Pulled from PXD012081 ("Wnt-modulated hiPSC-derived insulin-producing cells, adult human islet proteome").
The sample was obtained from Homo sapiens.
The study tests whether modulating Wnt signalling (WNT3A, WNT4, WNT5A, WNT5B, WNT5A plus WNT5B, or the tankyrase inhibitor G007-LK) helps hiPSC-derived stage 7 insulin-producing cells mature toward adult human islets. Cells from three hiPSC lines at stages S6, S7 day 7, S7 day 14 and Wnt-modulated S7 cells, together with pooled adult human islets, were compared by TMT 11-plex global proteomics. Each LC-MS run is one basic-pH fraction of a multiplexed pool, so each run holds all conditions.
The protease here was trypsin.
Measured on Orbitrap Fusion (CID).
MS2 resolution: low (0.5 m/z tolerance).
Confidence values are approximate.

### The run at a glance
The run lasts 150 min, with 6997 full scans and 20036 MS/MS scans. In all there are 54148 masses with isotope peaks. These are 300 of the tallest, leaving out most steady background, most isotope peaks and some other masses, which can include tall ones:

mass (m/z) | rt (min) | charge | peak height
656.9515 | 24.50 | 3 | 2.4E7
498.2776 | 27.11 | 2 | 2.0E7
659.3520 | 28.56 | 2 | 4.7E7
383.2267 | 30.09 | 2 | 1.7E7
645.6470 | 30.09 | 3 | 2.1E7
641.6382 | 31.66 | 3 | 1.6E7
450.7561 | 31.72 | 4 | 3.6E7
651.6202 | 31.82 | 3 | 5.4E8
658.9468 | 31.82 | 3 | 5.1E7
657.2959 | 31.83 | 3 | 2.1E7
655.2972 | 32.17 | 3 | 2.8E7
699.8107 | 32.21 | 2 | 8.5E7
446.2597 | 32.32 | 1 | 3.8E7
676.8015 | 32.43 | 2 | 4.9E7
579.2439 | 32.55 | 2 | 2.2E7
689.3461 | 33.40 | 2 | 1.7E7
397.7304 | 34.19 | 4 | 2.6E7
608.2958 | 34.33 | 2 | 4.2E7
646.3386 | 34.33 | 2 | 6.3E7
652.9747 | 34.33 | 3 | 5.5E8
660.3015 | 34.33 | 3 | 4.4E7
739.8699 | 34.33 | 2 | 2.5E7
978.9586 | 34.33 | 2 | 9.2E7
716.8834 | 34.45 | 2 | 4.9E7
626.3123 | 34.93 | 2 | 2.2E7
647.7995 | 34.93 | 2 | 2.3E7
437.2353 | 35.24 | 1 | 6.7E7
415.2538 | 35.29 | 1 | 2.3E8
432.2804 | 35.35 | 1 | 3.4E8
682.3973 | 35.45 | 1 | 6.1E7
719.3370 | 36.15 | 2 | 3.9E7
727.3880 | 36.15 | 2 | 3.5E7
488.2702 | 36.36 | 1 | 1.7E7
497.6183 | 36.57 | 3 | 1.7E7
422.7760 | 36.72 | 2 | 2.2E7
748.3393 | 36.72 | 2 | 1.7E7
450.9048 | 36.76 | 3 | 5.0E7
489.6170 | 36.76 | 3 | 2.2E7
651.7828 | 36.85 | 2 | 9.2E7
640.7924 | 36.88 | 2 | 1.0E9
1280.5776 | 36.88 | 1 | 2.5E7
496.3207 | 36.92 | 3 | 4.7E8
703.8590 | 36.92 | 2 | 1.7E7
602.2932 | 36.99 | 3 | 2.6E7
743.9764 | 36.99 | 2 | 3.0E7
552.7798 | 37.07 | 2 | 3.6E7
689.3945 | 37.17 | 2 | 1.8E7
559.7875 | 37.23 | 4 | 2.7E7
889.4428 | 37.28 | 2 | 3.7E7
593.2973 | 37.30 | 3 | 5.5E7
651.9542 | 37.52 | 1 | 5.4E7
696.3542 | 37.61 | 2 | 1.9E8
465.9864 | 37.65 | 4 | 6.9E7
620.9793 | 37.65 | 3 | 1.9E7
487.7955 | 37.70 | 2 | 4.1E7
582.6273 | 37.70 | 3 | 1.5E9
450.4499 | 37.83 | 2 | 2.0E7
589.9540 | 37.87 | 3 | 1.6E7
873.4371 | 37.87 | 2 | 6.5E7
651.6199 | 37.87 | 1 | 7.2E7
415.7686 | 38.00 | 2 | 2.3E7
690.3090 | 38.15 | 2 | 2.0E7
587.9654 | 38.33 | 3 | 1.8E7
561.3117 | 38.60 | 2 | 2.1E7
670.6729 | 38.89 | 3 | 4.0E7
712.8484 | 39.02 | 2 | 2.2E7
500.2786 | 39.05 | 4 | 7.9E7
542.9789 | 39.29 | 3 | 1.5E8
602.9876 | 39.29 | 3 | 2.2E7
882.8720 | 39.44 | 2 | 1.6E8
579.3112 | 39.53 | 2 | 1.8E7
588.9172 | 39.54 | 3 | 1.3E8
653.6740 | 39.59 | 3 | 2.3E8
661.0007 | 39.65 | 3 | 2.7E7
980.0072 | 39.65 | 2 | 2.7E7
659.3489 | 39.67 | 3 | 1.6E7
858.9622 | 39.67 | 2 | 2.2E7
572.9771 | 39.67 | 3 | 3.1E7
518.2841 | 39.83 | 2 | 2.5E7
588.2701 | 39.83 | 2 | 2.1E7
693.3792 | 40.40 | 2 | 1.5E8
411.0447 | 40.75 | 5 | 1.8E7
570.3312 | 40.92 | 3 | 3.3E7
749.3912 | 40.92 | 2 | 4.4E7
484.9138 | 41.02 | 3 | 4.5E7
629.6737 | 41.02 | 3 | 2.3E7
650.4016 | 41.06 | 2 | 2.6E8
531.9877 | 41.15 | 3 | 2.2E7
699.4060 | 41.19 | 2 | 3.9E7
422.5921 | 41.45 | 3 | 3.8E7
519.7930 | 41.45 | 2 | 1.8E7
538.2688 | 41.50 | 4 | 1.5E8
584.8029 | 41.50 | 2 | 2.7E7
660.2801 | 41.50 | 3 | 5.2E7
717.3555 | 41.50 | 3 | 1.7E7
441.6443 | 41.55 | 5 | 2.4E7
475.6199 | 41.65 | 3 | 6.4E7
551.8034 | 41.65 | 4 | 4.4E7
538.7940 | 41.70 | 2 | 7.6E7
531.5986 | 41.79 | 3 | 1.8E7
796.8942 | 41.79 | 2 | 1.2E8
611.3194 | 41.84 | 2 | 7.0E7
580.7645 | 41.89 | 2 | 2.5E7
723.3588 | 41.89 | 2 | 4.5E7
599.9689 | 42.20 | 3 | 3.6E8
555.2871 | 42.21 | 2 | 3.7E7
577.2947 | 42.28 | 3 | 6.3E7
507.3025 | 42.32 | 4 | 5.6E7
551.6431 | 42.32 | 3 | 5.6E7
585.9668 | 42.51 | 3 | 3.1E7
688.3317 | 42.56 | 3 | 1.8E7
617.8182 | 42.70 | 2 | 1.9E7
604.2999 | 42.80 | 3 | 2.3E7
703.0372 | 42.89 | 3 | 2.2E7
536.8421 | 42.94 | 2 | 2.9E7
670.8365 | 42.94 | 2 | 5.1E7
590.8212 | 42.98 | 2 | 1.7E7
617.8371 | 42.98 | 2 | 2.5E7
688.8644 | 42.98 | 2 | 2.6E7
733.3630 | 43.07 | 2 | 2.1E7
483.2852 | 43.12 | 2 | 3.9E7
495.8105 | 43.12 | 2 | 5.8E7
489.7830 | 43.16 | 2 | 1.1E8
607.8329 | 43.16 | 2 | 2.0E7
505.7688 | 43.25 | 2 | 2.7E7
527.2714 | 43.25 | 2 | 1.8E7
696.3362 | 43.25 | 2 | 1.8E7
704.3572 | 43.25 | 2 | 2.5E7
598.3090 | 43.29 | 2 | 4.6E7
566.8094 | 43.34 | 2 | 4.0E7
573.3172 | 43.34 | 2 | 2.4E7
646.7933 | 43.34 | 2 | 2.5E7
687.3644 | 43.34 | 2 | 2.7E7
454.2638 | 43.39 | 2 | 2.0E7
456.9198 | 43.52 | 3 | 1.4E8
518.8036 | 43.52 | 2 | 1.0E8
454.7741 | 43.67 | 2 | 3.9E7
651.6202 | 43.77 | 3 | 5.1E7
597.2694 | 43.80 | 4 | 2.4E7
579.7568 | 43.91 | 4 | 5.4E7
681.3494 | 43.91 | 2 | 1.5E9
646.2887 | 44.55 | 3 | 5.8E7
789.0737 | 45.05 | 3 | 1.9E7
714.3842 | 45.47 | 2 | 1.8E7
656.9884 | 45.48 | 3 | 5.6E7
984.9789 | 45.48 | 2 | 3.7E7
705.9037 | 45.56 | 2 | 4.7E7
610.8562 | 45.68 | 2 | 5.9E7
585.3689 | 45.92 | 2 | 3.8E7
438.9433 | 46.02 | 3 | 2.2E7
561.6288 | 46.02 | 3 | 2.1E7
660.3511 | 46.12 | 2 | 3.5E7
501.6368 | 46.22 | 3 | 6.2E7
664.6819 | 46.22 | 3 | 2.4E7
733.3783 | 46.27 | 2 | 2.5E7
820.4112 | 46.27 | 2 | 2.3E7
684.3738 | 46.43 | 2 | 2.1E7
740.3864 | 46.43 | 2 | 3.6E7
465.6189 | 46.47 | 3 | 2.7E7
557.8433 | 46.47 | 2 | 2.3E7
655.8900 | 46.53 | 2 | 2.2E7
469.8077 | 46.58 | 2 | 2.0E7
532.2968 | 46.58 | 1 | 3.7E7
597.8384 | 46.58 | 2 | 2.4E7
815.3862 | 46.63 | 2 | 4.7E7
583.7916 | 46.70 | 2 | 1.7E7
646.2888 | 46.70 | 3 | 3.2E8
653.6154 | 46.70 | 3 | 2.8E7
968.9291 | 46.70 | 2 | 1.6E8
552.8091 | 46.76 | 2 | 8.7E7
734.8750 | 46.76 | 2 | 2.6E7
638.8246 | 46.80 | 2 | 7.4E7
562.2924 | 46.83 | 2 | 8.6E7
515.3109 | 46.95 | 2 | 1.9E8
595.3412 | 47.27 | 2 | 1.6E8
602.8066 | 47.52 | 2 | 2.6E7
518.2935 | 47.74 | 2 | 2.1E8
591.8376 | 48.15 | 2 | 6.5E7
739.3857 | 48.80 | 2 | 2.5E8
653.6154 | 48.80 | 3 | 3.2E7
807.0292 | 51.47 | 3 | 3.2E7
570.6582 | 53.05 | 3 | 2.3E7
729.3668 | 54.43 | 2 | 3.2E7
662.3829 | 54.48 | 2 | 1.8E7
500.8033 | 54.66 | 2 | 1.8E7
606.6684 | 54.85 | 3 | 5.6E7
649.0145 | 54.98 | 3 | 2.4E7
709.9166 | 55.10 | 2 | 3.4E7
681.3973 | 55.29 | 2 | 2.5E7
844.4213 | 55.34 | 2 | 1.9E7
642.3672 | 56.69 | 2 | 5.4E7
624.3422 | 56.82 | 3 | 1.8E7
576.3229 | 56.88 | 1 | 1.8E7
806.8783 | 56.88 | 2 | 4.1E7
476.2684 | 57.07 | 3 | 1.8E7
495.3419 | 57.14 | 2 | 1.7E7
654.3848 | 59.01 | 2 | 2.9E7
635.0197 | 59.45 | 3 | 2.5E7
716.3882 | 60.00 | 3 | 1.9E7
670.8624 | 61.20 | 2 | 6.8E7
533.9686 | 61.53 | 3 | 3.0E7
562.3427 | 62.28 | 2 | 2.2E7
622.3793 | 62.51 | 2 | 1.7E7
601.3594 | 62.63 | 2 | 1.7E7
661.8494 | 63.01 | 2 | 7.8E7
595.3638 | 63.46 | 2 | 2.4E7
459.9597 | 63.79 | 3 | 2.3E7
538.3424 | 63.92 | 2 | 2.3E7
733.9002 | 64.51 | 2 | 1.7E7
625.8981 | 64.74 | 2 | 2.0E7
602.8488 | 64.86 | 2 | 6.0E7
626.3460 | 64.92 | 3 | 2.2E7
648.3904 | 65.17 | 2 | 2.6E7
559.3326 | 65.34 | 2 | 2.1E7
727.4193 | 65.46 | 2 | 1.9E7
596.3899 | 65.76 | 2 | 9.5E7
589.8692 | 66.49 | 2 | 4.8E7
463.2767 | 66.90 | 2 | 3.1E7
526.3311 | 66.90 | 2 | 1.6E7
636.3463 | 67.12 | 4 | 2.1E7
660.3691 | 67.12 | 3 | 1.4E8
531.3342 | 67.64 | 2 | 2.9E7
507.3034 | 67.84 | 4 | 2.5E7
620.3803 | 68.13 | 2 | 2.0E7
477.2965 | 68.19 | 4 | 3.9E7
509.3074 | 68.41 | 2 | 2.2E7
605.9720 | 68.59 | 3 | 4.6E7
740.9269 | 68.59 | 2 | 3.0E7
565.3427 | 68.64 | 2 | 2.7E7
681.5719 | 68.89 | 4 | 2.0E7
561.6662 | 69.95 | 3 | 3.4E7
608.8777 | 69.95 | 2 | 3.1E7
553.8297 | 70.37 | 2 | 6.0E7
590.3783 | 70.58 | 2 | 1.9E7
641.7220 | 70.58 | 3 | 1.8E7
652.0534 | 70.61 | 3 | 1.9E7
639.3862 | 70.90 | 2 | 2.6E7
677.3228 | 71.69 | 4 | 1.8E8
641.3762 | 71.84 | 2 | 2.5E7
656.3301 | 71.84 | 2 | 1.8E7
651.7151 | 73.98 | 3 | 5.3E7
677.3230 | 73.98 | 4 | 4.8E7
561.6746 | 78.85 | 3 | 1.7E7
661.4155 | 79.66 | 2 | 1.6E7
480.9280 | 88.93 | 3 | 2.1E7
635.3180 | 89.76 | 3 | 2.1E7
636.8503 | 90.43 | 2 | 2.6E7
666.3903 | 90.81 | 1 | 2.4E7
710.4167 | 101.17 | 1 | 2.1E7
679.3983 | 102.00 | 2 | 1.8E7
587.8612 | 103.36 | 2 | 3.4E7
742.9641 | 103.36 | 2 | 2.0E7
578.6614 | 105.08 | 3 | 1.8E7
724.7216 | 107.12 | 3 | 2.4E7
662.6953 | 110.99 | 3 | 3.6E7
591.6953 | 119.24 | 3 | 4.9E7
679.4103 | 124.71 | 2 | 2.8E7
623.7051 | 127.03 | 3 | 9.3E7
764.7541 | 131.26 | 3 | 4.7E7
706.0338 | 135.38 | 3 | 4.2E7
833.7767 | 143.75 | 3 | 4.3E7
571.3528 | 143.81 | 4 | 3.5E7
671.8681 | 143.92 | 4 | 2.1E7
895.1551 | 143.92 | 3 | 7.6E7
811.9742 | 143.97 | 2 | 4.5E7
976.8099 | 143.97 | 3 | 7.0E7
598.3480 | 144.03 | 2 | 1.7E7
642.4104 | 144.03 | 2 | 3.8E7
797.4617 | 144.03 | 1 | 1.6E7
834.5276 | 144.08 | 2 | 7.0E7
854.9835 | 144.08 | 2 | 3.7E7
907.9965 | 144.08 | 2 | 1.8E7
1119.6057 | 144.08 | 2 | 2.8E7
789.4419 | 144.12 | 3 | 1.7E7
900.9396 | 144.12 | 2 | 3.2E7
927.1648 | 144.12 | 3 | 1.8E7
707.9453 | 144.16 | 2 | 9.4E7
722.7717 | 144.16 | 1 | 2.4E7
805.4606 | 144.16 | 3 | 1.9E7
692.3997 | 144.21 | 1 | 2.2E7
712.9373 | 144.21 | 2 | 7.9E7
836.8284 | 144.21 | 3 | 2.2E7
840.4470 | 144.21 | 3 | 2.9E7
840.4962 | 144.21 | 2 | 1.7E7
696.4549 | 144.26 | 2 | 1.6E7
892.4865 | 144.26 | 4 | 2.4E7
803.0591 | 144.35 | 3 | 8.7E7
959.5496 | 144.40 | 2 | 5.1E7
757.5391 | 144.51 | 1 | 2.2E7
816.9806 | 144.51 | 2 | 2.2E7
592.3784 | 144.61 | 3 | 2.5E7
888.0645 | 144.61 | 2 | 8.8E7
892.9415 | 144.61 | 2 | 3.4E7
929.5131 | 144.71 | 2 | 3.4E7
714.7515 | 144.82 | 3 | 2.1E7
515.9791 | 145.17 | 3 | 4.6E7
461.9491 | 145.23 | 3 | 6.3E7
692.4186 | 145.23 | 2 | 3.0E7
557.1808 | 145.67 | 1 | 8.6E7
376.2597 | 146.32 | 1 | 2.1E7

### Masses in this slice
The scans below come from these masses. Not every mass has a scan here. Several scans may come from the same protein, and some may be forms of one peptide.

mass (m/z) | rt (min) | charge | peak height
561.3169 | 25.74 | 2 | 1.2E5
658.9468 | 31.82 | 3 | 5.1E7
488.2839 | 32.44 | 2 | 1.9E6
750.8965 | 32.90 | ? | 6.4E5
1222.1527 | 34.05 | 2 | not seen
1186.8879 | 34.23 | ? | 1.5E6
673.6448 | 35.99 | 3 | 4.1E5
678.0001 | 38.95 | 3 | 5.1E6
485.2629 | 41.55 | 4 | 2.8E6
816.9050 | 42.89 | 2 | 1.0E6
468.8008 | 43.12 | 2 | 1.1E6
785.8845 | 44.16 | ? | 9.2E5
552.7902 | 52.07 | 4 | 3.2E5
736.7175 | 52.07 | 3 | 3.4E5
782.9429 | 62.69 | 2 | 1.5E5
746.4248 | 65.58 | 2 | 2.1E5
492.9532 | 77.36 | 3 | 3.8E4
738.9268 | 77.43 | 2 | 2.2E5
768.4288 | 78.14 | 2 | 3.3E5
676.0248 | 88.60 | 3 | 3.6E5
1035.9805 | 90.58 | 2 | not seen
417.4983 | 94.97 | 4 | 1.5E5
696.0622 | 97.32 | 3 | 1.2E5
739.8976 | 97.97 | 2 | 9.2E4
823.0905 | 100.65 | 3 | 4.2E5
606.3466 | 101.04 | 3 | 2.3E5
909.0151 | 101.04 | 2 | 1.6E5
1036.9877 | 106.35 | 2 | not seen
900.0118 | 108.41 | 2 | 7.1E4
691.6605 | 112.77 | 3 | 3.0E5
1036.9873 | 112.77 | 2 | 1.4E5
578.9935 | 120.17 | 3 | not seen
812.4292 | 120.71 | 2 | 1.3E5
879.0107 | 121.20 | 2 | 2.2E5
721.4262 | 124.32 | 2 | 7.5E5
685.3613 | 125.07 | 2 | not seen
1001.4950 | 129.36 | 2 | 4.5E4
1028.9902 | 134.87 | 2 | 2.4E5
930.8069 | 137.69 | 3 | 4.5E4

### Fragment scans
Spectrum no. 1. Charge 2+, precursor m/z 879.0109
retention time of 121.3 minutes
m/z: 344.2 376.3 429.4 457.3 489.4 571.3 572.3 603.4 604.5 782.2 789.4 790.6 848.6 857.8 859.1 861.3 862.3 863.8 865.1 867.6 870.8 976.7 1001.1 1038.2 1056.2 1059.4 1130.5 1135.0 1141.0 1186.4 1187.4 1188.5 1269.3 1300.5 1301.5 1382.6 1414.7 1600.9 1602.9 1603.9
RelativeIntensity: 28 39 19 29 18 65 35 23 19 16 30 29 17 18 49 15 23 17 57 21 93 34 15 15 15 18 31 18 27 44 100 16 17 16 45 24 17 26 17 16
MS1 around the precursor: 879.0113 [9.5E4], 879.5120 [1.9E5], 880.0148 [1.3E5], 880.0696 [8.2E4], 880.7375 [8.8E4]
Assignments: [(344.2, "b(1)"), (376.3, "y(1)"), (429.4, "a(2)"), (457.3, "b(2)"), (489.4, "y(2)"), (571.3, "b(3)"), (603.4, "y(3)"), (789.4, "y(5)")]
Plausible peptides:
1. (tmt)-NINPNWSVNIK(tmt) (99%)
Protein: Serine/threonine-protein kinase DCLK2 (DCLK2, Q8N568)

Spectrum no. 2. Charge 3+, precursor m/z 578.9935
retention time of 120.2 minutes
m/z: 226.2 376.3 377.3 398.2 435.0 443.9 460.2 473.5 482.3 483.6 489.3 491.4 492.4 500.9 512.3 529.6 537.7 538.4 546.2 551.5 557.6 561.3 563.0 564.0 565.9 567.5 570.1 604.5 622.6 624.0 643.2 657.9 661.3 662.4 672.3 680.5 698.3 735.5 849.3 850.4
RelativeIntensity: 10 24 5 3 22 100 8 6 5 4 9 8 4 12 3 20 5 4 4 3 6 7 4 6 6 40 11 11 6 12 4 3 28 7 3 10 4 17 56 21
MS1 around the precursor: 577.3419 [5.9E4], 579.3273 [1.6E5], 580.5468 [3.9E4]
Assignments: [(376.3, "y(1)"), (377.3, "y(1) 13C"), (443.9, "y(6) 2+"), (489.3, "y(2)"), (491.4, "b(2)"), (492.4, "b(2) 13C"), (500.9, "y(7) 2+"), (604.5, "b(3)"), (624.0, "b(9) 2+"), (661.3, "y(4)"), (662.4, "y(4) 13C"), (680.5, "b(10) 2+"), (735.5, "b(4)"), (849.3, "b(5)"), (850.4, "b(5) 13C")]
Plausible peptides:
1. (tmt)-NFLMNPQN(deam)GLK(tmt) (98%)
Protein: Ubiquitin-like domain-containing CTD phosphatase 1 (UBLCP1, Q8WVY7)

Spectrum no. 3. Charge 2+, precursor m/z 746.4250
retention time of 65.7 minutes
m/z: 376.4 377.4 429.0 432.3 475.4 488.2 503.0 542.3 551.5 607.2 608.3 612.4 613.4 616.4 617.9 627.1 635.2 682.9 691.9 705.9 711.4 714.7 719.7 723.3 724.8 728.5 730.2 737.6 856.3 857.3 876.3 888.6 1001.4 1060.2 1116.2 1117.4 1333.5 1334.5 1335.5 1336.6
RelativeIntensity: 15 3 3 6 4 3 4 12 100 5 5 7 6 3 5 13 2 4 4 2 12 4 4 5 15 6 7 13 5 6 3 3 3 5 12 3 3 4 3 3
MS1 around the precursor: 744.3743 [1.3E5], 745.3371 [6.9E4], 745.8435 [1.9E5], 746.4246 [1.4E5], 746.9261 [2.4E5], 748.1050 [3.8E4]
Assignments: [(376.4, "y(1)"), (377.4, "y(1) 13C"), (503.0, "b(3)"), (616.4, "b(4)"), (730.2, "b(5)"), (737.6, "precursor-H2O 2+"), (876.3, "y(6)"), (1001.4, "b(8)"), (1116.2, "b(9)"), (1117.4, "b(9) 13C")]
Plausible peptides:
1. (tmt)-SDALNSAIDK(tmt) (99%)
Protein: Catenin alpha-1 (CTNNA1, P35221)

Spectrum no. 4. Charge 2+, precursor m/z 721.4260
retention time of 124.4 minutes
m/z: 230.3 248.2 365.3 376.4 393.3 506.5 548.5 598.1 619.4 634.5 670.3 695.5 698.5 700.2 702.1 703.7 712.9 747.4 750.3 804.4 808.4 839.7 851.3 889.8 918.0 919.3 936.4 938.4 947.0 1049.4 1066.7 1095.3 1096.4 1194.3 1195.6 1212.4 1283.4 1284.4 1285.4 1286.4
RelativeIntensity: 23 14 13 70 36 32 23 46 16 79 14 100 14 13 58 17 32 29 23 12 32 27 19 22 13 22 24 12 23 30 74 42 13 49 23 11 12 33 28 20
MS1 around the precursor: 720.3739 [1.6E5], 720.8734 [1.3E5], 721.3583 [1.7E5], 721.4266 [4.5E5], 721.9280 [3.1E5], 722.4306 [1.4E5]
Assignments: [(365.3, "a(1)"), (376.4, "y(1)"), (393.3, "b(1)"), (506.5, "b(2)"), (634.5, "b(3)"), (695.5, "y(4)"), (712.9, "precursor-H2O 2+"), (747.4, "b(4)"), (804.4, "b(5)"), (808.4, "y(5)"), (936.4, "y(6)"), (1049.4, "y(7)"), (1066.7, "b(7)")]
Plausible peptides:
1. (tmt)-YIQIGFDK(tmt) (99%)
Protein: Unconventional myosin-Vb (MYO5B, Q9ULV0)

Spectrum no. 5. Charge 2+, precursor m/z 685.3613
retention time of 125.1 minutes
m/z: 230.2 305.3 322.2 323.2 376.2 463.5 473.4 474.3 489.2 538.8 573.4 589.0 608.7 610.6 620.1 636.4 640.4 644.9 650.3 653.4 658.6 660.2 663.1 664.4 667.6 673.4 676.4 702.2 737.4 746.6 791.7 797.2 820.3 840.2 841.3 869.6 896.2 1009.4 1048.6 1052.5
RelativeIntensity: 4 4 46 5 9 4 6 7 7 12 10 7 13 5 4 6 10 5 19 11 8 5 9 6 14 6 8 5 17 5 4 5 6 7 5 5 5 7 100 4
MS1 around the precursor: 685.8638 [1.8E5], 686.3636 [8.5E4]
Assignments: [(305.3, "y(2)-NH3"), (322.2, "y(2)"), (474.3, "b(2)"), (573.4, "b(3)"), (676.4, "precursor-H2O 2+"), (1009.4, "y(8)"), (1048.6, "b(7)")]
Plausible peptides:
1. (tmt)-MLVSC(cam)IDFR (99%)
Protein: Mitochondrial enolase superfamily member 1 (ENOSF1, Q7L5Y1)

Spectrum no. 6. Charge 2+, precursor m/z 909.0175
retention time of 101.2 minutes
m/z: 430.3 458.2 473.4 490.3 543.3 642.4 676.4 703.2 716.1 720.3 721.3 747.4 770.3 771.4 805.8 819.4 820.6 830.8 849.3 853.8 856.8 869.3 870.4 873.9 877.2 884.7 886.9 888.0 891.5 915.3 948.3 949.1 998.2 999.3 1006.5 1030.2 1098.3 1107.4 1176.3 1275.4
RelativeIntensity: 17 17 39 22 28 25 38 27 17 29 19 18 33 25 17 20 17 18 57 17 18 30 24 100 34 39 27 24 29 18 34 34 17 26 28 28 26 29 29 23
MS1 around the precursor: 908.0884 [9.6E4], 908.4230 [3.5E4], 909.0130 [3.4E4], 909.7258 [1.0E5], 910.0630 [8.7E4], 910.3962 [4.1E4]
Assignments: [(430.3, "b(2)"), (473.4, "y(2)"), (543.3, "b(3)"), (642.4, "b(4)"), (703.2, "y(4)-NH3"), (720.3, "y(4)"), (770.3, "b(5)"), (819.4, "y(5)"), (869.3, "b(6)"), (948.3, "y(6)")]
Plausible peptides:
1. (tmt)-EALVQVEVSC(cam)PK(tmt) (99%)
Protein: Transformation/transcription domain-associated protein (TRRAP, Q9Y4A5)

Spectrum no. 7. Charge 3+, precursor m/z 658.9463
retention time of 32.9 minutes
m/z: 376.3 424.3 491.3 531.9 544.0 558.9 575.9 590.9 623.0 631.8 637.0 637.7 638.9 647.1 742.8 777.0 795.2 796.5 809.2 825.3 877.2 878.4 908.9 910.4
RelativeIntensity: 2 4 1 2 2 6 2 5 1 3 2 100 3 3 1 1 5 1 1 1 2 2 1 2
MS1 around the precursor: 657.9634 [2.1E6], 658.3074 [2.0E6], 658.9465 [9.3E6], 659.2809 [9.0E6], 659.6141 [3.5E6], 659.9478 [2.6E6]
Assignments: nothing assigned
Plausible peptides: no reliable match

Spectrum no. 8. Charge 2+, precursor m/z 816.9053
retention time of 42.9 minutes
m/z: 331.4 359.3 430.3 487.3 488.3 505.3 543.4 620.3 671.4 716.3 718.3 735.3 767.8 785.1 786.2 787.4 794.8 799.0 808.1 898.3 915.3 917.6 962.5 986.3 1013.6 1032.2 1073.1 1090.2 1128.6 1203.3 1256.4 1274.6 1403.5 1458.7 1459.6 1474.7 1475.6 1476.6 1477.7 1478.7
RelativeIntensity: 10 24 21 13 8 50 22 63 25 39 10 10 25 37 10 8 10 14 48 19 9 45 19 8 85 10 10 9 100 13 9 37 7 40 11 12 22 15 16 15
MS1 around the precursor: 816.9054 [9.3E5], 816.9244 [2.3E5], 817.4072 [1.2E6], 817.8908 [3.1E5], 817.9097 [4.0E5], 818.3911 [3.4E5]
Assignments: nothing assigned
Plausible peptides: no peptide assigned

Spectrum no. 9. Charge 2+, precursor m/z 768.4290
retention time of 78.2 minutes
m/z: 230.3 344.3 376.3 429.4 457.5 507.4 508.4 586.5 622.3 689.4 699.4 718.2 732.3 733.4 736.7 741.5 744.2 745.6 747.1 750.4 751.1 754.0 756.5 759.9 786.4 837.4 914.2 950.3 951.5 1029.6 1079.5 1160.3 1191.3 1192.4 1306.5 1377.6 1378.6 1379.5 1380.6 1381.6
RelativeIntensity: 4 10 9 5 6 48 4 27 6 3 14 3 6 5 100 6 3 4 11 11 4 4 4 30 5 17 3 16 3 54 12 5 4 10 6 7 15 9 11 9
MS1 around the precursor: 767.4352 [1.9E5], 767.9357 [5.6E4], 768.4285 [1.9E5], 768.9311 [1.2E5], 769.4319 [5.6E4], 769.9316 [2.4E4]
Assignments: [(344.3, "b(1)"), (376.3, "y(1)"), (429.4, "a(2)"), (507.4, "y(2)"), (508.4, "y(2) 13C"), (586.5, "b(3)"), (622.3, "y(3)"), (699.4, "b(4)"), (732.3, "y(4)-H2O"), (750.4, "y(4)"), (786.4, "b(5)"), (837.4, "y(5)"), (950.3, "y(6)"), (1029.6, "b(7)"), (1079.5, "y(7)"), (1192.4, "y(8)")]
Plausible peptides:
1. (tmt)-NLELSQDMK(tmt) (99%)
Protein: Protein phosphatase 1 regulatory subunit 21 (PPP1R21, Q6ZMI0)

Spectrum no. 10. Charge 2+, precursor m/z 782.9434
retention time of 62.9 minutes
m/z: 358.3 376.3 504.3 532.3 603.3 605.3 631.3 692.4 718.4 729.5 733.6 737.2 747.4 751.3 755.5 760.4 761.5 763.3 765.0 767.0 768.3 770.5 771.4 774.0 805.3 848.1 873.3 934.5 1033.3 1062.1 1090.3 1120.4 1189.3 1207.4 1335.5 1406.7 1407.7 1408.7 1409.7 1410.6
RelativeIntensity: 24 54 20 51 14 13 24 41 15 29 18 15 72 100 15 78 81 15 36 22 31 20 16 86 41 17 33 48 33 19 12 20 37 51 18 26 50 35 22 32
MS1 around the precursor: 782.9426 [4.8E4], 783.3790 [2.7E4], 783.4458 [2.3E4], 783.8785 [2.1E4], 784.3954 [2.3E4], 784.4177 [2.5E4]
Assignments: [(358.3, "b(1)"), (376.3, "y(1)"), (504.3, "a(3)"), (532.3, "y(3) or b(3)"), (603.3, "a(4)"), (631.3, "b(4)"), (692.4, "y(4)"), (760.4, "b(5)"), (774.0, "precursor-H2O 2+"), (805.3, "y(5)"), (873.3, "b(6)"), (934.5, "y(6)"), (1033.3, "b(7) or y(7)"), (1090.3, "b(8)"), (1120.4, "y(8)"), (1189.3, "b(9)"), (1207.4, "y(9)")]
Plausible peptides:
1. (tmt)-QSSVELC(cam)GVK(tmt) (99%)
Protein: Probable ATP-dependent RNA helicase DDX59 (DDX59, Q5T1V6)

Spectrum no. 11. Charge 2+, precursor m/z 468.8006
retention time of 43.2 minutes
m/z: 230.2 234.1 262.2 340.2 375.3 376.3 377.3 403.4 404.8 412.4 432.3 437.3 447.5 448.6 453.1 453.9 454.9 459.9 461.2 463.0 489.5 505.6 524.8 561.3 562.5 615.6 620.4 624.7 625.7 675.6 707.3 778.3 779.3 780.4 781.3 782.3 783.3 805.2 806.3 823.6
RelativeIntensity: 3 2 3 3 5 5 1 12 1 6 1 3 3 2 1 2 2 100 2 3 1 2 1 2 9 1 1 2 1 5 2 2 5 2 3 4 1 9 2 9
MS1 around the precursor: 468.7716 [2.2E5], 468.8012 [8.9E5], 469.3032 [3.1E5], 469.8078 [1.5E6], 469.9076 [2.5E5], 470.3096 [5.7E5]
Assignments: nothing assigned
Plausible peptides: unassigned

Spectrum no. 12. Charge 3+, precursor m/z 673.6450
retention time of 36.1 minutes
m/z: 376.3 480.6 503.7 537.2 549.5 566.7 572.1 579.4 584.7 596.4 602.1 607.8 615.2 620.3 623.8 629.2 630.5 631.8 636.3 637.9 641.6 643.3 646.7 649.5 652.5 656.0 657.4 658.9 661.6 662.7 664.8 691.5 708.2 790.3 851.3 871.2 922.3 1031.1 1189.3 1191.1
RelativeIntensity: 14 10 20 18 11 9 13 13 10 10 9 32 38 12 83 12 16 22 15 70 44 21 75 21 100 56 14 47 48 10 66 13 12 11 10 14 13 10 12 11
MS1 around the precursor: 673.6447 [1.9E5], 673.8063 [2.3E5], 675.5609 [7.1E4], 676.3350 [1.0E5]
Assignments: [(537.2, "b(3)"), (579.4, "y(5)"), (596.4, "y(9) 2+"), (656.0, "b(9) 2+"), (708.2, "y(6)"), (871.2, "y(7)")]
Plausible peptides:
1. (tmt)-LHGHPGC(cam)C(cam)YETAMTR (99%)
Protein: Peroxisomal carnitine O-octanoyltransferase (CROT, Q9UKG9)

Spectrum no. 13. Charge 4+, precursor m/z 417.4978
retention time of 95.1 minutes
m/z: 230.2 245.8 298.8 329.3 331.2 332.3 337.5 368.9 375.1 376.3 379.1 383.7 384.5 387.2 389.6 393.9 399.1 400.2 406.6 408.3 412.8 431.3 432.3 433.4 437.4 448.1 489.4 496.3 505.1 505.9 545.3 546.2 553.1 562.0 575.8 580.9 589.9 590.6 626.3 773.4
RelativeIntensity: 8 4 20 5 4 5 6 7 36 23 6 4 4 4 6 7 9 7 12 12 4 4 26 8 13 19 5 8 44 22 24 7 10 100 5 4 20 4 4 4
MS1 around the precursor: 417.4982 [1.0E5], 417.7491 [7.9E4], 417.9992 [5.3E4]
Assignments: [(331.2, "b(1)"), (375.1, "y(7) 3+"), (376.3, "y(1)"), (387.2, "b(5) 2+"), (432.3, "b(2)"), (433.4, "b(2) 13C"), (448.1, "y(5) 2+"), (489.4, "y(2)"), (505.1, "y(6) 2+"), (545.3, "b(3)"), (546.2, "b(3) 13C"), (553.1, "y(7)-H2O 2+"), (562.0, "y(7) 2+"), (589.9, "b(8) 2+"), (626.3, "y(3)"), (773.4, "b(5)")]
Plausible peptides:
1. (tmt)-TTILDHMHLK(tmt) (99%)
Protein: Proto-oncogene Wnt-3 (WNT3, P56703)

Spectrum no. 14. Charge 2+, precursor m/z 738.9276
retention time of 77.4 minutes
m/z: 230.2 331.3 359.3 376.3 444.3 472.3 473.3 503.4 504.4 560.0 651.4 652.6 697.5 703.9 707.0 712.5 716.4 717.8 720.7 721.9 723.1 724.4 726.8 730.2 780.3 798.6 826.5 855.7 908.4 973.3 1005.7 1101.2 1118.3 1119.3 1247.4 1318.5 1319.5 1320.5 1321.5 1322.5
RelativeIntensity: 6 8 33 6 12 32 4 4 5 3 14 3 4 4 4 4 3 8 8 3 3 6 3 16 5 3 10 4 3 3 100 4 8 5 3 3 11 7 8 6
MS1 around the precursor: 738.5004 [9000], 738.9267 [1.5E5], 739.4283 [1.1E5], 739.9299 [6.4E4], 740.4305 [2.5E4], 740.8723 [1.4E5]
Assignments: [(331.3, "a(1)"), (359.3, "b(1)"), (376.3, "y(1)"), (444.3, "a(2)"), (472.3, "b(2)"), (473.3, "b(2) 13C"), (503.4, "y(6) 2+"), (504.4, "y(2)"), (560.0, "y(7) 2+"), (651.4, "y(3)"), (652.6, "y(3) 13C"), (697.5, "b(4)"), (730.2, "precursor-H2O 2+"), (780.3, "y(4)"), (798.6, "a(5)"), (826.5, "b(5)"), (908.4, "y(5)"), (1005.7, "y(6)")]
Plausible peptides:
1. (tmt)-EIPQEFQK(tmt) (99%)
Protein: Secretory carrier-associated membrane protein 3 (SCAMP3, O14828)

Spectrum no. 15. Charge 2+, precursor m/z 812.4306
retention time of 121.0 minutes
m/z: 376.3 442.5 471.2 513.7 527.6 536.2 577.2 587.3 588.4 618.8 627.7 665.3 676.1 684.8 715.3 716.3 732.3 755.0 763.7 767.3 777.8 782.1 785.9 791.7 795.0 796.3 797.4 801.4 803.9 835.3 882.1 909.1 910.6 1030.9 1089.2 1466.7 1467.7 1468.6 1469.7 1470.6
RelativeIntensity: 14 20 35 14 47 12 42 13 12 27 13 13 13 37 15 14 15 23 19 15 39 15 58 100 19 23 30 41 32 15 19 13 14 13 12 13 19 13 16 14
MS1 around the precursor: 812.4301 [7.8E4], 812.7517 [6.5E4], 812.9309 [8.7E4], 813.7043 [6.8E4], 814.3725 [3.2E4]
Assignments: [(376.3, "y(1)"), (536.2, "y(2)"), (587.3, "b(3)"), (665.3, "y(3)"), (715.3, "b(4)"), (796.3, "y(4)")]
Plausible peptides:
1. (tmt)-DLEQLMEC(cam)K(tmt) (90%)
Protein: Intraflagellar transport protein 81 homolog (IFT81, Q8WYA0)

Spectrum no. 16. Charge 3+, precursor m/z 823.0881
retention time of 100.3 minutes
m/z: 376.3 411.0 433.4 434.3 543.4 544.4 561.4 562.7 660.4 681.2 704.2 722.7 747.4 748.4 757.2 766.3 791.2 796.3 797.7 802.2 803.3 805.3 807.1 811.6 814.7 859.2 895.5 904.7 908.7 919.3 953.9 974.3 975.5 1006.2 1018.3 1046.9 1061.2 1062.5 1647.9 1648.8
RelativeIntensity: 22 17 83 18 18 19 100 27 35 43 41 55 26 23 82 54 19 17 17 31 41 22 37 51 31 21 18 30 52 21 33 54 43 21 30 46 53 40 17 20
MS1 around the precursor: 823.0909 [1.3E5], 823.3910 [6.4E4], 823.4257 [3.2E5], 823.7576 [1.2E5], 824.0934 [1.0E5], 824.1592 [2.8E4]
Assignments: [(376.3, "y(1)"), (411.0, "y(5) 2+"), (433.4, "y(2)"), (434.3, "y(2) 13C"), (543.4, "b(3)"), (544.4, "y(3)-NH3"), (561.4, "y(3)"), (660.4, "y(4)"), (681.2, "b(11) 2+"), (704.2, "y(11) 2+"), (722.7, "b(12)-H2O 2+"), (747.4, "y(12) 2+"), (814.7, "b(6)"), (895.5, "b(15)-H2O 2+"), (904.7, "b(15) 2+"), (919.3, "y(6)"), (953.9, "b(16) 2+"), (1018.3, "b(17) 2+"), (1046.9, "b(18) 2+"), (1647.9, "b(14)"), (1648.8, "b(14) 13C")]
Plausible peptides:
1. (tmt)-VVDGTLC(cam)SPDSTSVC(cam)VQGK(tmt) (99%)
Protein: A disintegrin and metalloproteinase with thrombospondin motifs 15 (ADAMTS15, Q8TE58)

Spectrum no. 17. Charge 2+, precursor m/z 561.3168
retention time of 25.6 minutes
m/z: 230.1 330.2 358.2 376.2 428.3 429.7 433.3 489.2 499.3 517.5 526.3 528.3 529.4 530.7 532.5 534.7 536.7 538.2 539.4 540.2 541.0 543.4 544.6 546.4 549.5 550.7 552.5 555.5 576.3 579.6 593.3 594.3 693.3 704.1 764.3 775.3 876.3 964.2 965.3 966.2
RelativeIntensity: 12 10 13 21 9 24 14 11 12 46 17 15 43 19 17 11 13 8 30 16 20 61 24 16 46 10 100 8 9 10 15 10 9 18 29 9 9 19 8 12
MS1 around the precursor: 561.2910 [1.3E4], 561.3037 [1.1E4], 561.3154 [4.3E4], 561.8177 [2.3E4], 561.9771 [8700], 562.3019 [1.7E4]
Assignments: [(330.2, "a(1) or y(3)-NH3"), (358.2, "b(1)"), (528.3, "y(5)-H2O"), (546.4, "y(5)"), (552.5, "precursor-H2O 2+"), (576.3, "b(3)"), (693.3, "y(6)"), (764.3, "y(7)"), (775.3, "b(5)"), (876.3, "b(6)")]
Plausible peptides:
1. (tmt)-QAFQATAR (99%)
Protein: Exostosin-like 3 (EXTL3, O43909)

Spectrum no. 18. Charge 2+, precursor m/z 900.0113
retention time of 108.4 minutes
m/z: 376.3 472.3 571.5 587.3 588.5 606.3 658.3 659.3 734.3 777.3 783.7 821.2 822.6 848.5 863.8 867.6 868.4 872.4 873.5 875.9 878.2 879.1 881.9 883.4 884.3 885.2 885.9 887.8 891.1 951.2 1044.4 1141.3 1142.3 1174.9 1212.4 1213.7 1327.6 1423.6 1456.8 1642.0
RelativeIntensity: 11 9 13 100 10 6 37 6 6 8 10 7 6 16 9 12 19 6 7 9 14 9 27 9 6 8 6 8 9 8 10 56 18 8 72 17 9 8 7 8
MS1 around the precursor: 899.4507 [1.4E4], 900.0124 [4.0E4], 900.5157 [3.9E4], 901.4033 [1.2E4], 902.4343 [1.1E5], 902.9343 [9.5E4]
Assignments: [(376.3, "y(1)"), (472.3, "b(2)"), (571.5, "y(8) 2+"), (587.3, "b(3)"), (606.3, "y(3)"), (658.3, "b(4)"), (659.3, "b(4) 13C"), (734.3, "y(4)"), (848.5, "y(5)"), (891.1, "precursor-H2O 2+"), (951.2, "b(7)"), (1044.4, "y(7)"), (1141.3, "y(8)"), (1142.3, "y(8) 13C"), (1212.4, "y(9)"), (1327.6, "y(10)"), (1423.6, "b(11)"), (1456.8, "y(11)")]
Plausible peptides:
1. (tmt)-LEDAPPVNQMVK(tmt) (99%)
Protein: Nitric oxide synthase 1 (NOS1, P29475)

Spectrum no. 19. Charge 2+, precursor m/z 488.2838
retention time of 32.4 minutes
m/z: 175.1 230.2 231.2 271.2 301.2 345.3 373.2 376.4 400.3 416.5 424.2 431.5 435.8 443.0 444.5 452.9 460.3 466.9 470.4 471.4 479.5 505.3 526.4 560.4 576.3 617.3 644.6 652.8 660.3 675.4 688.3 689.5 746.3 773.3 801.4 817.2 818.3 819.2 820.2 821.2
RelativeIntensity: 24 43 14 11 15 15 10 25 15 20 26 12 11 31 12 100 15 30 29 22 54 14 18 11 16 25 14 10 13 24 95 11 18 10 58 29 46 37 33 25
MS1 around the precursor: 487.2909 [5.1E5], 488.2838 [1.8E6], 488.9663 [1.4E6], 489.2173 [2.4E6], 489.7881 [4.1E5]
Assignments: [(175.1, "y(1)"), (271.2, "y(2)-NH3"), (301.2, "b(1)"), (400.3, "b(2)"), (479.5, "precursor-H2O 2+"), (560.4, "b(3)"), (576.3, "y(5)"), (617.3, "b(4)"), (660.3, "a(5)"), (675.4, "y(6)"), (688.3, "b(5)"), (689.5, "b(5) 13C"), (801.4, "b(6)")]
Plausible peptides:
1. (tmt)-AVC(cam)GALR (99%)
Protein: Plakophilin-2 (PKP2, Q99959)

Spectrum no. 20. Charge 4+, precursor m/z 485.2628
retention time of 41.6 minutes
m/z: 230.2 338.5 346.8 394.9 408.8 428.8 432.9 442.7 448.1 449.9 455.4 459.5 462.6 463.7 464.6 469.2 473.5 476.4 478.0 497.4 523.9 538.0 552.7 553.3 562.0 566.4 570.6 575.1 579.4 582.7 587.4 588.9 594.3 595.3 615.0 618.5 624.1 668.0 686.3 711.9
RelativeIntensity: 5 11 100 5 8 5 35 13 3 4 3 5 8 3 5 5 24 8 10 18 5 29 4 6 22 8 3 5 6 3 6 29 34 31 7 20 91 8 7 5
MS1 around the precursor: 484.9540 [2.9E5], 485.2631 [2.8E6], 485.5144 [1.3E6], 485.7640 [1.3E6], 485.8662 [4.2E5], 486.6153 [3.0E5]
Assignments: [(346.8, "y(3) 2+"), (432.9, "y(5) 2+"), (473.5, "b(6) 2+"), (497.4, "y(6) 2+"), (538.0, "b(7) 2+"), (562.0, "y(7) 2+"), (566.4, "b(8) 2+"), (587.4, "b(3)-NH3"), (588.9, "b(11) 3+"), (618.5, "y(8) 2+"), (624.1, "b(9) 2+"), (668.0, "y(9) 2+")]
Plausible peptides:
1. (tmt)-RMSVIEEGDC(cam)K(tmt)R (99%)
Protein: Glycogen phosphorylase, brain form (PYGB, P11216)

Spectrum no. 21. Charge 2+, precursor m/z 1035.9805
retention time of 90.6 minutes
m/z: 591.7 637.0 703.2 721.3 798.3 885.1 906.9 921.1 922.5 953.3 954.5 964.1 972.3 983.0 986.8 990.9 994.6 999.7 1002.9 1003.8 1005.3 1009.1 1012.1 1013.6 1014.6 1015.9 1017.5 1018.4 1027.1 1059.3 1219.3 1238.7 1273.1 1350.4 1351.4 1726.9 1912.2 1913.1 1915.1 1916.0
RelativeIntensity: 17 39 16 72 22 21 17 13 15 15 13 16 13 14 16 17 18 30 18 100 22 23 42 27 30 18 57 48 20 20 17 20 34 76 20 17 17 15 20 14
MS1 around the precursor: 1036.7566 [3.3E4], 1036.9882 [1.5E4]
Assignments: [(703.2, "b(4)-H2O"), (721.3, "b(4)"), (798.3, "y(5)"), (885.1, "y(6)"), (972.3, "y(7)"), (1012.1, "b(6)"), (1059.3, "y(8)"), (1219.3, "y(9)"), (1273.1, "b(9)"), (1350.4, "y(10)"), (1351.4, "y(10) 13C")]
Plausible peptides:
1. (tmt)-DNFDMC(cam)SSSFTSSK(tmt) (99%)
Protein: Serine/threonine-protein kinase 33 (STK33, Q9BYT3)

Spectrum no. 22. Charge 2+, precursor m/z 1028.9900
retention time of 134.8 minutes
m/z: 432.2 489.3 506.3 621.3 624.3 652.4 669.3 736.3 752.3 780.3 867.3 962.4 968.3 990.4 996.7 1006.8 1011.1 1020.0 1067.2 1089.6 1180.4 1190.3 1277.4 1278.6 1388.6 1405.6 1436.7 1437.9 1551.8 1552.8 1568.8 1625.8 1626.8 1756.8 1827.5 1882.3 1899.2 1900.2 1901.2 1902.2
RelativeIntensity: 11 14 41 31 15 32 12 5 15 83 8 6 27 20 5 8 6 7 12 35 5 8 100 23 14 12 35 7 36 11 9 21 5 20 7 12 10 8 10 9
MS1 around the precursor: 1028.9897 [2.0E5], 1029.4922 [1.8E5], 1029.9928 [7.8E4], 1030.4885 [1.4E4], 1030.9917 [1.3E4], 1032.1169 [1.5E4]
Assignments: [(432.2, "b(2)"), (489.3, "b(3)"), (506.3, "y(4)"), (621.3, "y(5)"), (624.3, "a(4)"), (652.4, "b(4)"), (736.3, "y(6)"), (752.3, "a(5)"), (780.3, "b(5)"), (867.3, "y(7)"), (962.4, "a(7)"), (968.3, "y(8)"), (990.4, "b(7)"), (1020.0, "precursor-H2O 2+"), (1089.6, "b(8)"), (1277.4, "y(11)"), (1388.6, "y(12)-NH3"), (1405.6, "y(12)"), (1436.7, "b(11)"), (1437.9, "b(11) 13C"), (1551.8, "b(12)"), (1552.8, "b(12) 13C"), (1568.8, "y(13)"), (1625.8, "y(14)"), (1626.8, "y(14) 13C"), (1756.8, "y(15)")]
Plausible peptides:
1. (tmt)-AMGYQPLVTMDDAMER (99%)
Protein: Sterol-4-alpha-carboxylate 3-dehydrogenase, decarboxylating (NSDHL, Q15738)

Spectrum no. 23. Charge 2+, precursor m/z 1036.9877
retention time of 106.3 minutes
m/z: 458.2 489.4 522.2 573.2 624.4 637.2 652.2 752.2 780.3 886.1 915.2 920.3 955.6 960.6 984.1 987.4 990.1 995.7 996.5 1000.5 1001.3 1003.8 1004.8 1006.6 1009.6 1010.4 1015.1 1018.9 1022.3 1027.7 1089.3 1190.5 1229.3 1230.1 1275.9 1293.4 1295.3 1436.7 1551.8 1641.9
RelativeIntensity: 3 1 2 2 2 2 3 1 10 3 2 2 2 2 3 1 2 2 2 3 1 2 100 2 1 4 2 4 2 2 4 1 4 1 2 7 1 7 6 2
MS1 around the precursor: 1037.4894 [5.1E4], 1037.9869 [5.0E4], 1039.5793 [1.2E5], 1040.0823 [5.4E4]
Against scan 22, the neutral mass is about 16.00 Da heavier. Recurring here: that scan's b(4), b(5), b(8), b(11) and b(12). Shifted by that mass: that scan's y(4) to 522.2, y(5) to 637.2, y(8) to 984.1, y(11) to 1293.4.
Assignments: [(522.2, "y(4)"), (637.2, "y(5)"), (652.2, "b(4)"), (780.3, "b(5)"), (984.1, "y(8)"), (1027.7, "precursor-H2O 2+"), (1089.3, "b(8)"), (1293.4, "y(11)"), (1436.7, "b(11)"), (1551.8, "b(12)")]
Plausible peptides:
1. (tmt)-AMGYQPLVTMDDAM(ox)ER (99%)
Protein: Sterol-4-alpha-carboxylate 3-dehydrogenase, decarboxylating (NSDHL, Q15738)

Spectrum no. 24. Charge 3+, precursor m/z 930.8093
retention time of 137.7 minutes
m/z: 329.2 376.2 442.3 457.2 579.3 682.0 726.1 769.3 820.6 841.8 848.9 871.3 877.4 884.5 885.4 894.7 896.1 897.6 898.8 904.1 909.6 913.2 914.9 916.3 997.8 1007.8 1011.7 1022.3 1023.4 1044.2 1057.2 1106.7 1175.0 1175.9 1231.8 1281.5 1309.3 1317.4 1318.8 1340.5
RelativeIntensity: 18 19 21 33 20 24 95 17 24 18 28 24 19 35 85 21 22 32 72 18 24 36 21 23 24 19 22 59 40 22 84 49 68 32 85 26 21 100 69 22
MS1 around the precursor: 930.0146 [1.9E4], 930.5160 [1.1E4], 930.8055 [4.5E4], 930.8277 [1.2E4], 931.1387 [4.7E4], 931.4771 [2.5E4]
Assignments: [(329.2, "b(1)"), (376.2, "y(1)"), (442.3, "b(2)"), (579.3, "b(3)"), (726.1, "y(10) 2+"), (769.3, "y(4)"), (848.9, "y(12) 2+"), (885.4, "b(13) 2+"), (913.2, "y(13) 2+"), (1007.8, "y(15) 2+"), (1011.7, "b(16) 2+"), (1022.3, "y(7)"), (1023.4, "y(7) 13C"), (1057.2, "y(16) 2+"), (1106.7, "y(17) 2+"), (1175.0, "y(18) 2+"), (1231.8, "y(19) 2+"), (1340.5, "b(10)")]
Plausible peptides:
1. (tmt)-VIHVVTSEMDNYEPGVYTEK(tmt), carrying a sodium ion in place of a proton (+21.982 Da) at an undetermined site (90%)
Protein: Catenin alpha-1 (CTNNA1, P35221)

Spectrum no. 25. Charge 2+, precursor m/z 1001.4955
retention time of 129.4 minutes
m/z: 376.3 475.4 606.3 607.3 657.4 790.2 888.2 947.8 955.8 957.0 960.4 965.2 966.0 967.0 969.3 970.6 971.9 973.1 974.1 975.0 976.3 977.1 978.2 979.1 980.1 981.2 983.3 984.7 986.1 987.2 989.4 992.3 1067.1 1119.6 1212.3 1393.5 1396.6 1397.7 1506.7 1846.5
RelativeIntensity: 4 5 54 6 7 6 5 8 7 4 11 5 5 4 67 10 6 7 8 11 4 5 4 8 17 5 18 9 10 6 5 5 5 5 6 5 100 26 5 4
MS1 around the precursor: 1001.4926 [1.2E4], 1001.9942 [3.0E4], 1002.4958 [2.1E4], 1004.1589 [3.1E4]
Assignments: [(606.3, "b(3)"), (607.3, "b(3) 13C"), (790.2, "b(5)"), (969.3, "y(8)-NH3"), (986.1, "y(8)"), (987.2, "y(8) 13C"), (992.3, "precursor-H2O 2+"), (1212.3, "y(10)"), (1393.5, "b(10)"), (1396.6, "y(12)"), (1397.7, "y(12) 13C"), (1506.7, "b(11)")]
Plausible peptides:
1. (tmt)-TC(cam)DPSPETYLLFSSR (90%)
Protein: Low-density lipoprotein receptor-related protein 4 (LRP4, O75096)

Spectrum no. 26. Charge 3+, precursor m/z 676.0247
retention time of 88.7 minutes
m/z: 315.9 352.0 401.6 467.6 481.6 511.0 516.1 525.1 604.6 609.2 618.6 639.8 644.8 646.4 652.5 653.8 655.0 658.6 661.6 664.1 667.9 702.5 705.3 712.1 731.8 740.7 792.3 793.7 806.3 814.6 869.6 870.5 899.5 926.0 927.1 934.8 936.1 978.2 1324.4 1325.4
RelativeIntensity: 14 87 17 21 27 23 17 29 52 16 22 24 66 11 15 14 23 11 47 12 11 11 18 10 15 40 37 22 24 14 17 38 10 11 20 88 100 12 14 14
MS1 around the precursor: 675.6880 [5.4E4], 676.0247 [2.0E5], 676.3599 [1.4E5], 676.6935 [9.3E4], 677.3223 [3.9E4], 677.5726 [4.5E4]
Assignments: [(352.0, "b(2) 2+"), (401.6, "b(3) 2+"), (604.6, "y(5) or y(10)-H2O 2+"), (652.5, "b(7)-H2O 2+"), (653.8, "y(11)-H2O 2+"), (661.6, "b(7) 2+"), (702.5, "b(2)"), (705.3, "y(6)"), (712.1, "b(8) 2+"), (740.7, "b(9) 2+"), (792.3, "y(7)"), (806.3, "b(10) 2+"), (978.2, "y(8)"), (1324.4, "y(11)"), (1325.4, "y(11) 13C")]
Plausible peptides:
1. (tmt)-K(tmt)DVC(cam)SWSTGMQLR (99%)
Protein: Unconventional myosin-Vb (MYO5B, Q9ULV0)

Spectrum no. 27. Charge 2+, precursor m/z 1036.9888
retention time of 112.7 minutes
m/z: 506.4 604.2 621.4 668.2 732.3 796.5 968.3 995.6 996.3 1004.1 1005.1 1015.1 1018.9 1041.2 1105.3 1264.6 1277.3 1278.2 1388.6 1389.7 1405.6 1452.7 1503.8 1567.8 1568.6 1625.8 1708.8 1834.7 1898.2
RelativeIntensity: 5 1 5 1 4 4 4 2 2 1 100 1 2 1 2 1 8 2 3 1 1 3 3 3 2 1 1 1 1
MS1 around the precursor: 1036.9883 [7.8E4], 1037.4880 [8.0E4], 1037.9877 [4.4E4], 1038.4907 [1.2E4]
Against scan 22, this peptide measures about 16.00 Da heavier. Recurring here: that scan's y(4), y(5), y(8) and y(11). Shifted by that mass: that scan's b(5) to 796.5, b(11) to 1452.7, b(12) to 1567.8.
Assignments: [(506.4, "y(4)"), (621.4, "y(5)"), (796.5, "b(5)"), (968.3, "y(8)"), (1277.3, "y(11)"), (1278.2, "y(11) 13C"), (1388.6, "y(12)-NH3"), (1389.7, "y(12)-NH3 13C"), (1452.7, "b(11)"), (1567.8, "b(12)")]
Plausible peptides:
1. (tmt)-AM(ox)GYQPLVTMDDAMER (90%)
Protein: Sterol-4-alpha-carboxylate 3-dehydrogenase, decarboxylating (NSDHL, Q15738)

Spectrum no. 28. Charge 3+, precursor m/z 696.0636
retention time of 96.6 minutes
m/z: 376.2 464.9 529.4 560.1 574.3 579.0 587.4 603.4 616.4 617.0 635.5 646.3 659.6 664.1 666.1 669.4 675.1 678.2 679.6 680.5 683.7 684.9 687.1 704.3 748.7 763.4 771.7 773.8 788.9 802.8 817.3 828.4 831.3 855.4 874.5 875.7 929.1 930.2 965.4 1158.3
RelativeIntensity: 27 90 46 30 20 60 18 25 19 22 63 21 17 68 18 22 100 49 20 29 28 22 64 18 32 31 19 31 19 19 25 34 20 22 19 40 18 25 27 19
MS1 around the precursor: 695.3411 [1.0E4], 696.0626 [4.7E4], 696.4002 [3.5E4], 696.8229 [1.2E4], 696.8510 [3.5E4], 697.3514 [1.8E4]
Assignments: [(464.9, "b(4) 2+"), (529.4, "b(5) 2+"), (579.0, "b(6) 2+"), (587.4, "b(1)"), (635.5, "b(7) 2+"), (704.3, "y(5)"), (771.7, "b(9) 2+"), (817.3, "y(6)"), (828.4, "b(10) 2+"), (930.2, "y(7)")]
Plausible peptides:
1. (tmt)-K(tmt)PEDEVLIC(cam)IQQR (99%)
Protein: Calpain-5 (CAPN5, O15484)

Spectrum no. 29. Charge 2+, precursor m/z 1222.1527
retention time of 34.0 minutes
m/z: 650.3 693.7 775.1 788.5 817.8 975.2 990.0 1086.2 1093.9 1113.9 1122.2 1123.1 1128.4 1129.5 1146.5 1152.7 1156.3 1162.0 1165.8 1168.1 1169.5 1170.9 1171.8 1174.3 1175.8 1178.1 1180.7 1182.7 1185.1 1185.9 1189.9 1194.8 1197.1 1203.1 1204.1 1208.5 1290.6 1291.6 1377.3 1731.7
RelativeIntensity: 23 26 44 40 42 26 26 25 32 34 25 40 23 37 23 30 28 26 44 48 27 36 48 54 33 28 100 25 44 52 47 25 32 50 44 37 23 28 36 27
Assignments: nothing assigned
Plausible peptides: no confident match

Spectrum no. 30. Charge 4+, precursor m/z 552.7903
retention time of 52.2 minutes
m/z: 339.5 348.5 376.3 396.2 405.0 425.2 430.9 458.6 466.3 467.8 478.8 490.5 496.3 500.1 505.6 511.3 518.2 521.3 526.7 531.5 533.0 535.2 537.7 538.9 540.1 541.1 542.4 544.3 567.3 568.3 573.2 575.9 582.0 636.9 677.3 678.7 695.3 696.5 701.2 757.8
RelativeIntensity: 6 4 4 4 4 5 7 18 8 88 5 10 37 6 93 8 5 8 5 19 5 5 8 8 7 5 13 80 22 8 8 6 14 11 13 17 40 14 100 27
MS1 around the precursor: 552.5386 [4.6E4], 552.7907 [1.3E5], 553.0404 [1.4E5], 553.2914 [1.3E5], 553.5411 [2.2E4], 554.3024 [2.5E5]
Assignments: [(466.3, "y(3)"), (467.8, "b(9) 3+"), (505.6, "b(10) 3+"), (533.0, "y(8) 2+"), (567.3, "y(4)"), (568.3, "y(4) 13C"), (582.0, "b(12) 3+"), (636.9, "b(8) 2+"), (677.3, "y(5)-H2O"), (678.7, "b(14) 3+"), (695.3, "y(5)"), (696.5, "y(5) 13C"), (701.2, "b(9) 2+"), (757.8, "b(10) 2+")]
Plausible peptides:
1. (tmt)-SYREHIEQQIQTYQR (98%)
Protein: Exocyst complex component 7 (EXOC7, Q9UPT5)

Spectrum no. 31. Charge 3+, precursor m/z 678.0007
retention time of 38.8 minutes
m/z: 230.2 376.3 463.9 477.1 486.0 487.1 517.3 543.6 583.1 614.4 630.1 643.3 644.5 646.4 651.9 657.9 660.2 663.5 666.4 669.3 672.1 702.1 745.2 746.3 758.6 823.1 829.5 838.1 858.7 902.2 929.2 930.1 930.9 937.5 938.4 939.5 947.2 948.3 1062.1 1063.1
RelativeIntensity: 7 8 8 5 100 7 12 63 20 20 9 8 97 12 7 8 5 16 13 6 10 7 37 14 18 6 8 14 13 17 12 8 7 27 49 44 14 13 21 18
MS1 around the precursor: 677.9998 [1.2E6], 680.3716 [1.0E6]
Assignments: [(376.3, "y(1)"), (486.0, "y(2)-H2O"), (517.3, "b(3)"), (543.6, "y(9) 2+"), (630.1, "b(4)"), (644.5, "y(11) 2+"), (646.4, "y(4)"), (672.1, "precursor-H2O 3+"), (702.1, "y(12) 2+"), (745.2, "b(5)"), (746.3, "b(5) 13C"), (758.6, "y(13) 2+"), (823.1, "y(14) 2+"), (858.7, "y(15) 2+"), (929.2, "b(7)-H2O"), (930.1, "b(7)-H2O 13C"), (947.2, "b(7)")]
Plausible peptides:
1. (tmt)-SAEIDSDDTGGSAAQK(tmt) and a sodium ion in place of a proton (+21.982 Da), position not fixed by the fragments (90%)
Protein: Kinesin-1 heavy chain (KIF5B, P33176)

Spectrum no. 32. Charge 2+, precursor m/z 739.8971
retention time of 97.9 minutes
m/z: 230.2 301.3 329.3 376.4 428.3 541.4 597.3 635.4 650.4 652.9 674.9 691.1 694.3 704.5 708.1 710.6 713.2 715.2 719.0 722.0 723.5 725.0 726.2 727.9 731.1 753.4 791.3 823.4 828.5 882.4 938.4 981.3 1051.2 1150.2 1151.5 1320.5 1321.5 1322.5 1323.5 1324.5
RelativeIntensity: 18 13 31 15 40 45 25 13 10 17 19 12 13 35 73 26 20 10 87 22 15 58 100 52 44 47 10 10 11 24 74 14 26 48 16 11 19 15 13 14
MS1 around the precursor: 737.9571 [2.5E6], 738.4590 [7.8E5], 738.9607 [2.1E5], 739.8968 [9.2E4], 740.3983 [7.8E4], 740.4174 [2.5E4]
Assignments: [(301.3, "a(1)"), (329.3, "b(1)"), (428.3, "b(2)"), (541.4, "b(3)"), (597.3, "y(4)"), (726.2, "y(5)"), (731.1, "precursor-H2O 2+"), (753.4, "b(5)"), (823.4, "y(6)-H2O"), (882.4, "b(6)"), (938.4, "y(7)"), (981.3, "b(7)"), (1150.2, "y(9)")]
Plausible peptides:
1. (tmt)-VVLPDEVC(cam)YR (99%)
Protein: DENN domain-containing protein 4B (DENND4B, O75064)

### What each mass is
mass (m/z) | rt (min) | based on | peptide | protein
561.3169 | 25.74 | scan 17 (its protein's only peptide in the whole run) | (tmt)-QAFQATAR | EXTL3 (rests on one peptide)
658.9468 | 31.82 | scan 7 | unknown | -
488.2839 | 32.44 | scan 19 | (tmt)-AVC(cam)GALR | PKP2
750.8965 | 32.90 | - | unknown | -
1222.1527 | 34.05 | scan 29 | unknown | -
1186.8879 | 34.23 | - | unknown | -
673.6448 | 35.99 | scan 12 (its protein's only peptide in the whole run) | (tmt)-LHGHPGC(cam)C(cam)YETAMTR | CROT (rests on one peptide)
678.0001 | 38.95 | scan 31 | (tmt)-SAEIDSDDTGGSAAQK(tmt), carrying a sodium ion in place of a proton (+21.982 Da) at an undetermined site | KIF5B
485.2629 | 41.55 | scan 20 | (tmt)-RMSVIEEGDC(cam)K(tmt)R | PYGB
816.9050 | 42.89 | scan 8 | unknown | -
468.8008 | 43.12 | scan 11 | unknown | -
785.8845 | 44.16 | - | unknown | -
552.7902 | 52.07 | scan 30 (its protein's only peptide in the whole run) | (tmt)-SYREHIEQQIQTYQR | EXOC7 (rests on one peptide)
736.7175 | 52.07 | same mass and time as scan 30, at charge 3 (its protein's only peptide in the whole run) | (tmt)-SYREHIEQQIQTYQR | EXOC7 (rests on one peptide)
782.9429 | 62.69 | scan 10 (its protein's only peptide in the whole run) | (tmt)-QSSVELC(cam)GVK(tmt) | DDX59 (rests on one peptide)
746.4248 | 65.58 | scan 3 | (tmt)-SDALNSAIDK(tmt) | CTNNA1
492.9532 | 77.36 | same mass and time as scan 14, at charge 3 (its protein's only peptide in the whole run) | (tmt)-EIPQEFQK(tmt) | SCAMP3 (rests on one peptide)
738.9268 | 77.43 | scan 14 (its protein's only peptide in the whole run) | (tmt)-EIPQEFQK(tmt) | SCAMP3 (rests on one peptide)
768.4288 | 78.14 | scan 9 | (tmt)-NLELSQDMK(tmt) | PPP1R21
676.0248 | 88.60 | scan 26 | (tmt)-K(tmt)DVC(cam)SWSTGMQLR | MYO5B
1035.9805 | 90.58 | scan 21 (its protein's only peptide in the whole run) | (tmt)-DNFDMC(cam)SSSFTSSK(tmt) | STK33 (rests on one peptide)
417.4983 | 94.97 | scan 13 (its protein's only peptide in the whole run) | (tmt)-TTILDHMHLK(tmt) | WNT3 (rests on one peptide)
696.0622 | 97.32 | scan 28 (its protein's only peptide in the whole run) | (tmt)-K(tmt)PEDEVLIC(cam)IQQR | CAPN5 (rests on one peptide)
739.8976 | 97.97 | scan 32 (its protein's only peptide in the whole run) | (tmt)-VVLPDEVC(cam)YR | DENND4B (rests on one peptide)
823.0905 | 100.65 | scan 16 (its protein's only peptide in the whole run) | (tmt)-VVDGTLC(cam)SPDSTSVC(cam)VQGK(tmt) | ADAMTS15 (rests on one peptide)
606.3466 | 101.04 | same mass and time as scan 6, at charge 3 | (tmt)-EALVQVEVSC(cam)PK(tmt) | TRRAP
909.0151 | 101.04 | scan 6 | (tmt)-EALVQVEVSC(cam)PK(tmt) | TRRAP
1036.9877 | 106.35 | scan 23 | (tmt)-AMGYQPLVTMDDAM(ox)ER | NSDHL
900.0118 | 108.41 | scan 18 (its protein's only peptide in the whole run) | (tmt)-LEDAPPVNQMVK(tmt) | NOS1 (rests on one peptide)
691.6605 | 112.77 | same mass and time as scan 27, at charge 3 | (tmt)-AM(ox)GYQPLVTMDDAMER | NSDHL
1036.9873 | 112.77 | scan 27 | (tmt)-AM(ox)GYQPLVTMDDAMER | NSDHL
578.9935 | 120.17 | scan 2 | (tmt)-NFLMNPQN(deam)GLK(tmt) | UBLCP1
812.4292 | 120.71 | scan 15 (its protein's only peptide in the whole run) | (tmt)-DLEQLMEC(cam)K(tmt) | IFT81 (rests on one peptide)
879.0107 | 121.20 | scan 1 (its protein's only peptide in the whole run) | (tmt)-NINPNWSVNIK(tmt) | DCLK2 (rests on one peptide)
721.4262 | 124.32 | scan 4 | (tmt)-YIQIGFDK(tmt) | MYO5B
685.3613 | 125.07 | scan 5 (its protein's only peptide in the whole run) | (tmt)-MLVSC(cam)IDFR | ENOSF1 (rests on one peptide)
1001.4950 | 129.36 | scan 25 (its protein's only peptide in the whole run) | (tmt)-TC(cam)DPSPETYLLFSSR | LRP4 (rests on one peptide)
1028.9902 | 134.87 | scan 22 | (tmt)-AMGYQPLVTMDDAMER | NSDHL
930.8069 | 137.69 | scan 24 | (tmt)-VIHVVTSEMDNYEPGVYTEK(tmt) plus a sodium ion in place of a proton (+21.982 Da), site not determined | CTNNA1

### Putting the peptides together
- Scans 3 and 24: 2 peptides of Catenin alpha-1 (CTNNA1, P35221). These scans cover residues 361-370 and 552-571 of its 906 residues.
- Scans 4 and 26: 2 peptides of Unconventional myosin-Vb (MYO5B, Q9ULV0). These scans cover residues 223-230 and 1701-1713 of its 1848 residues.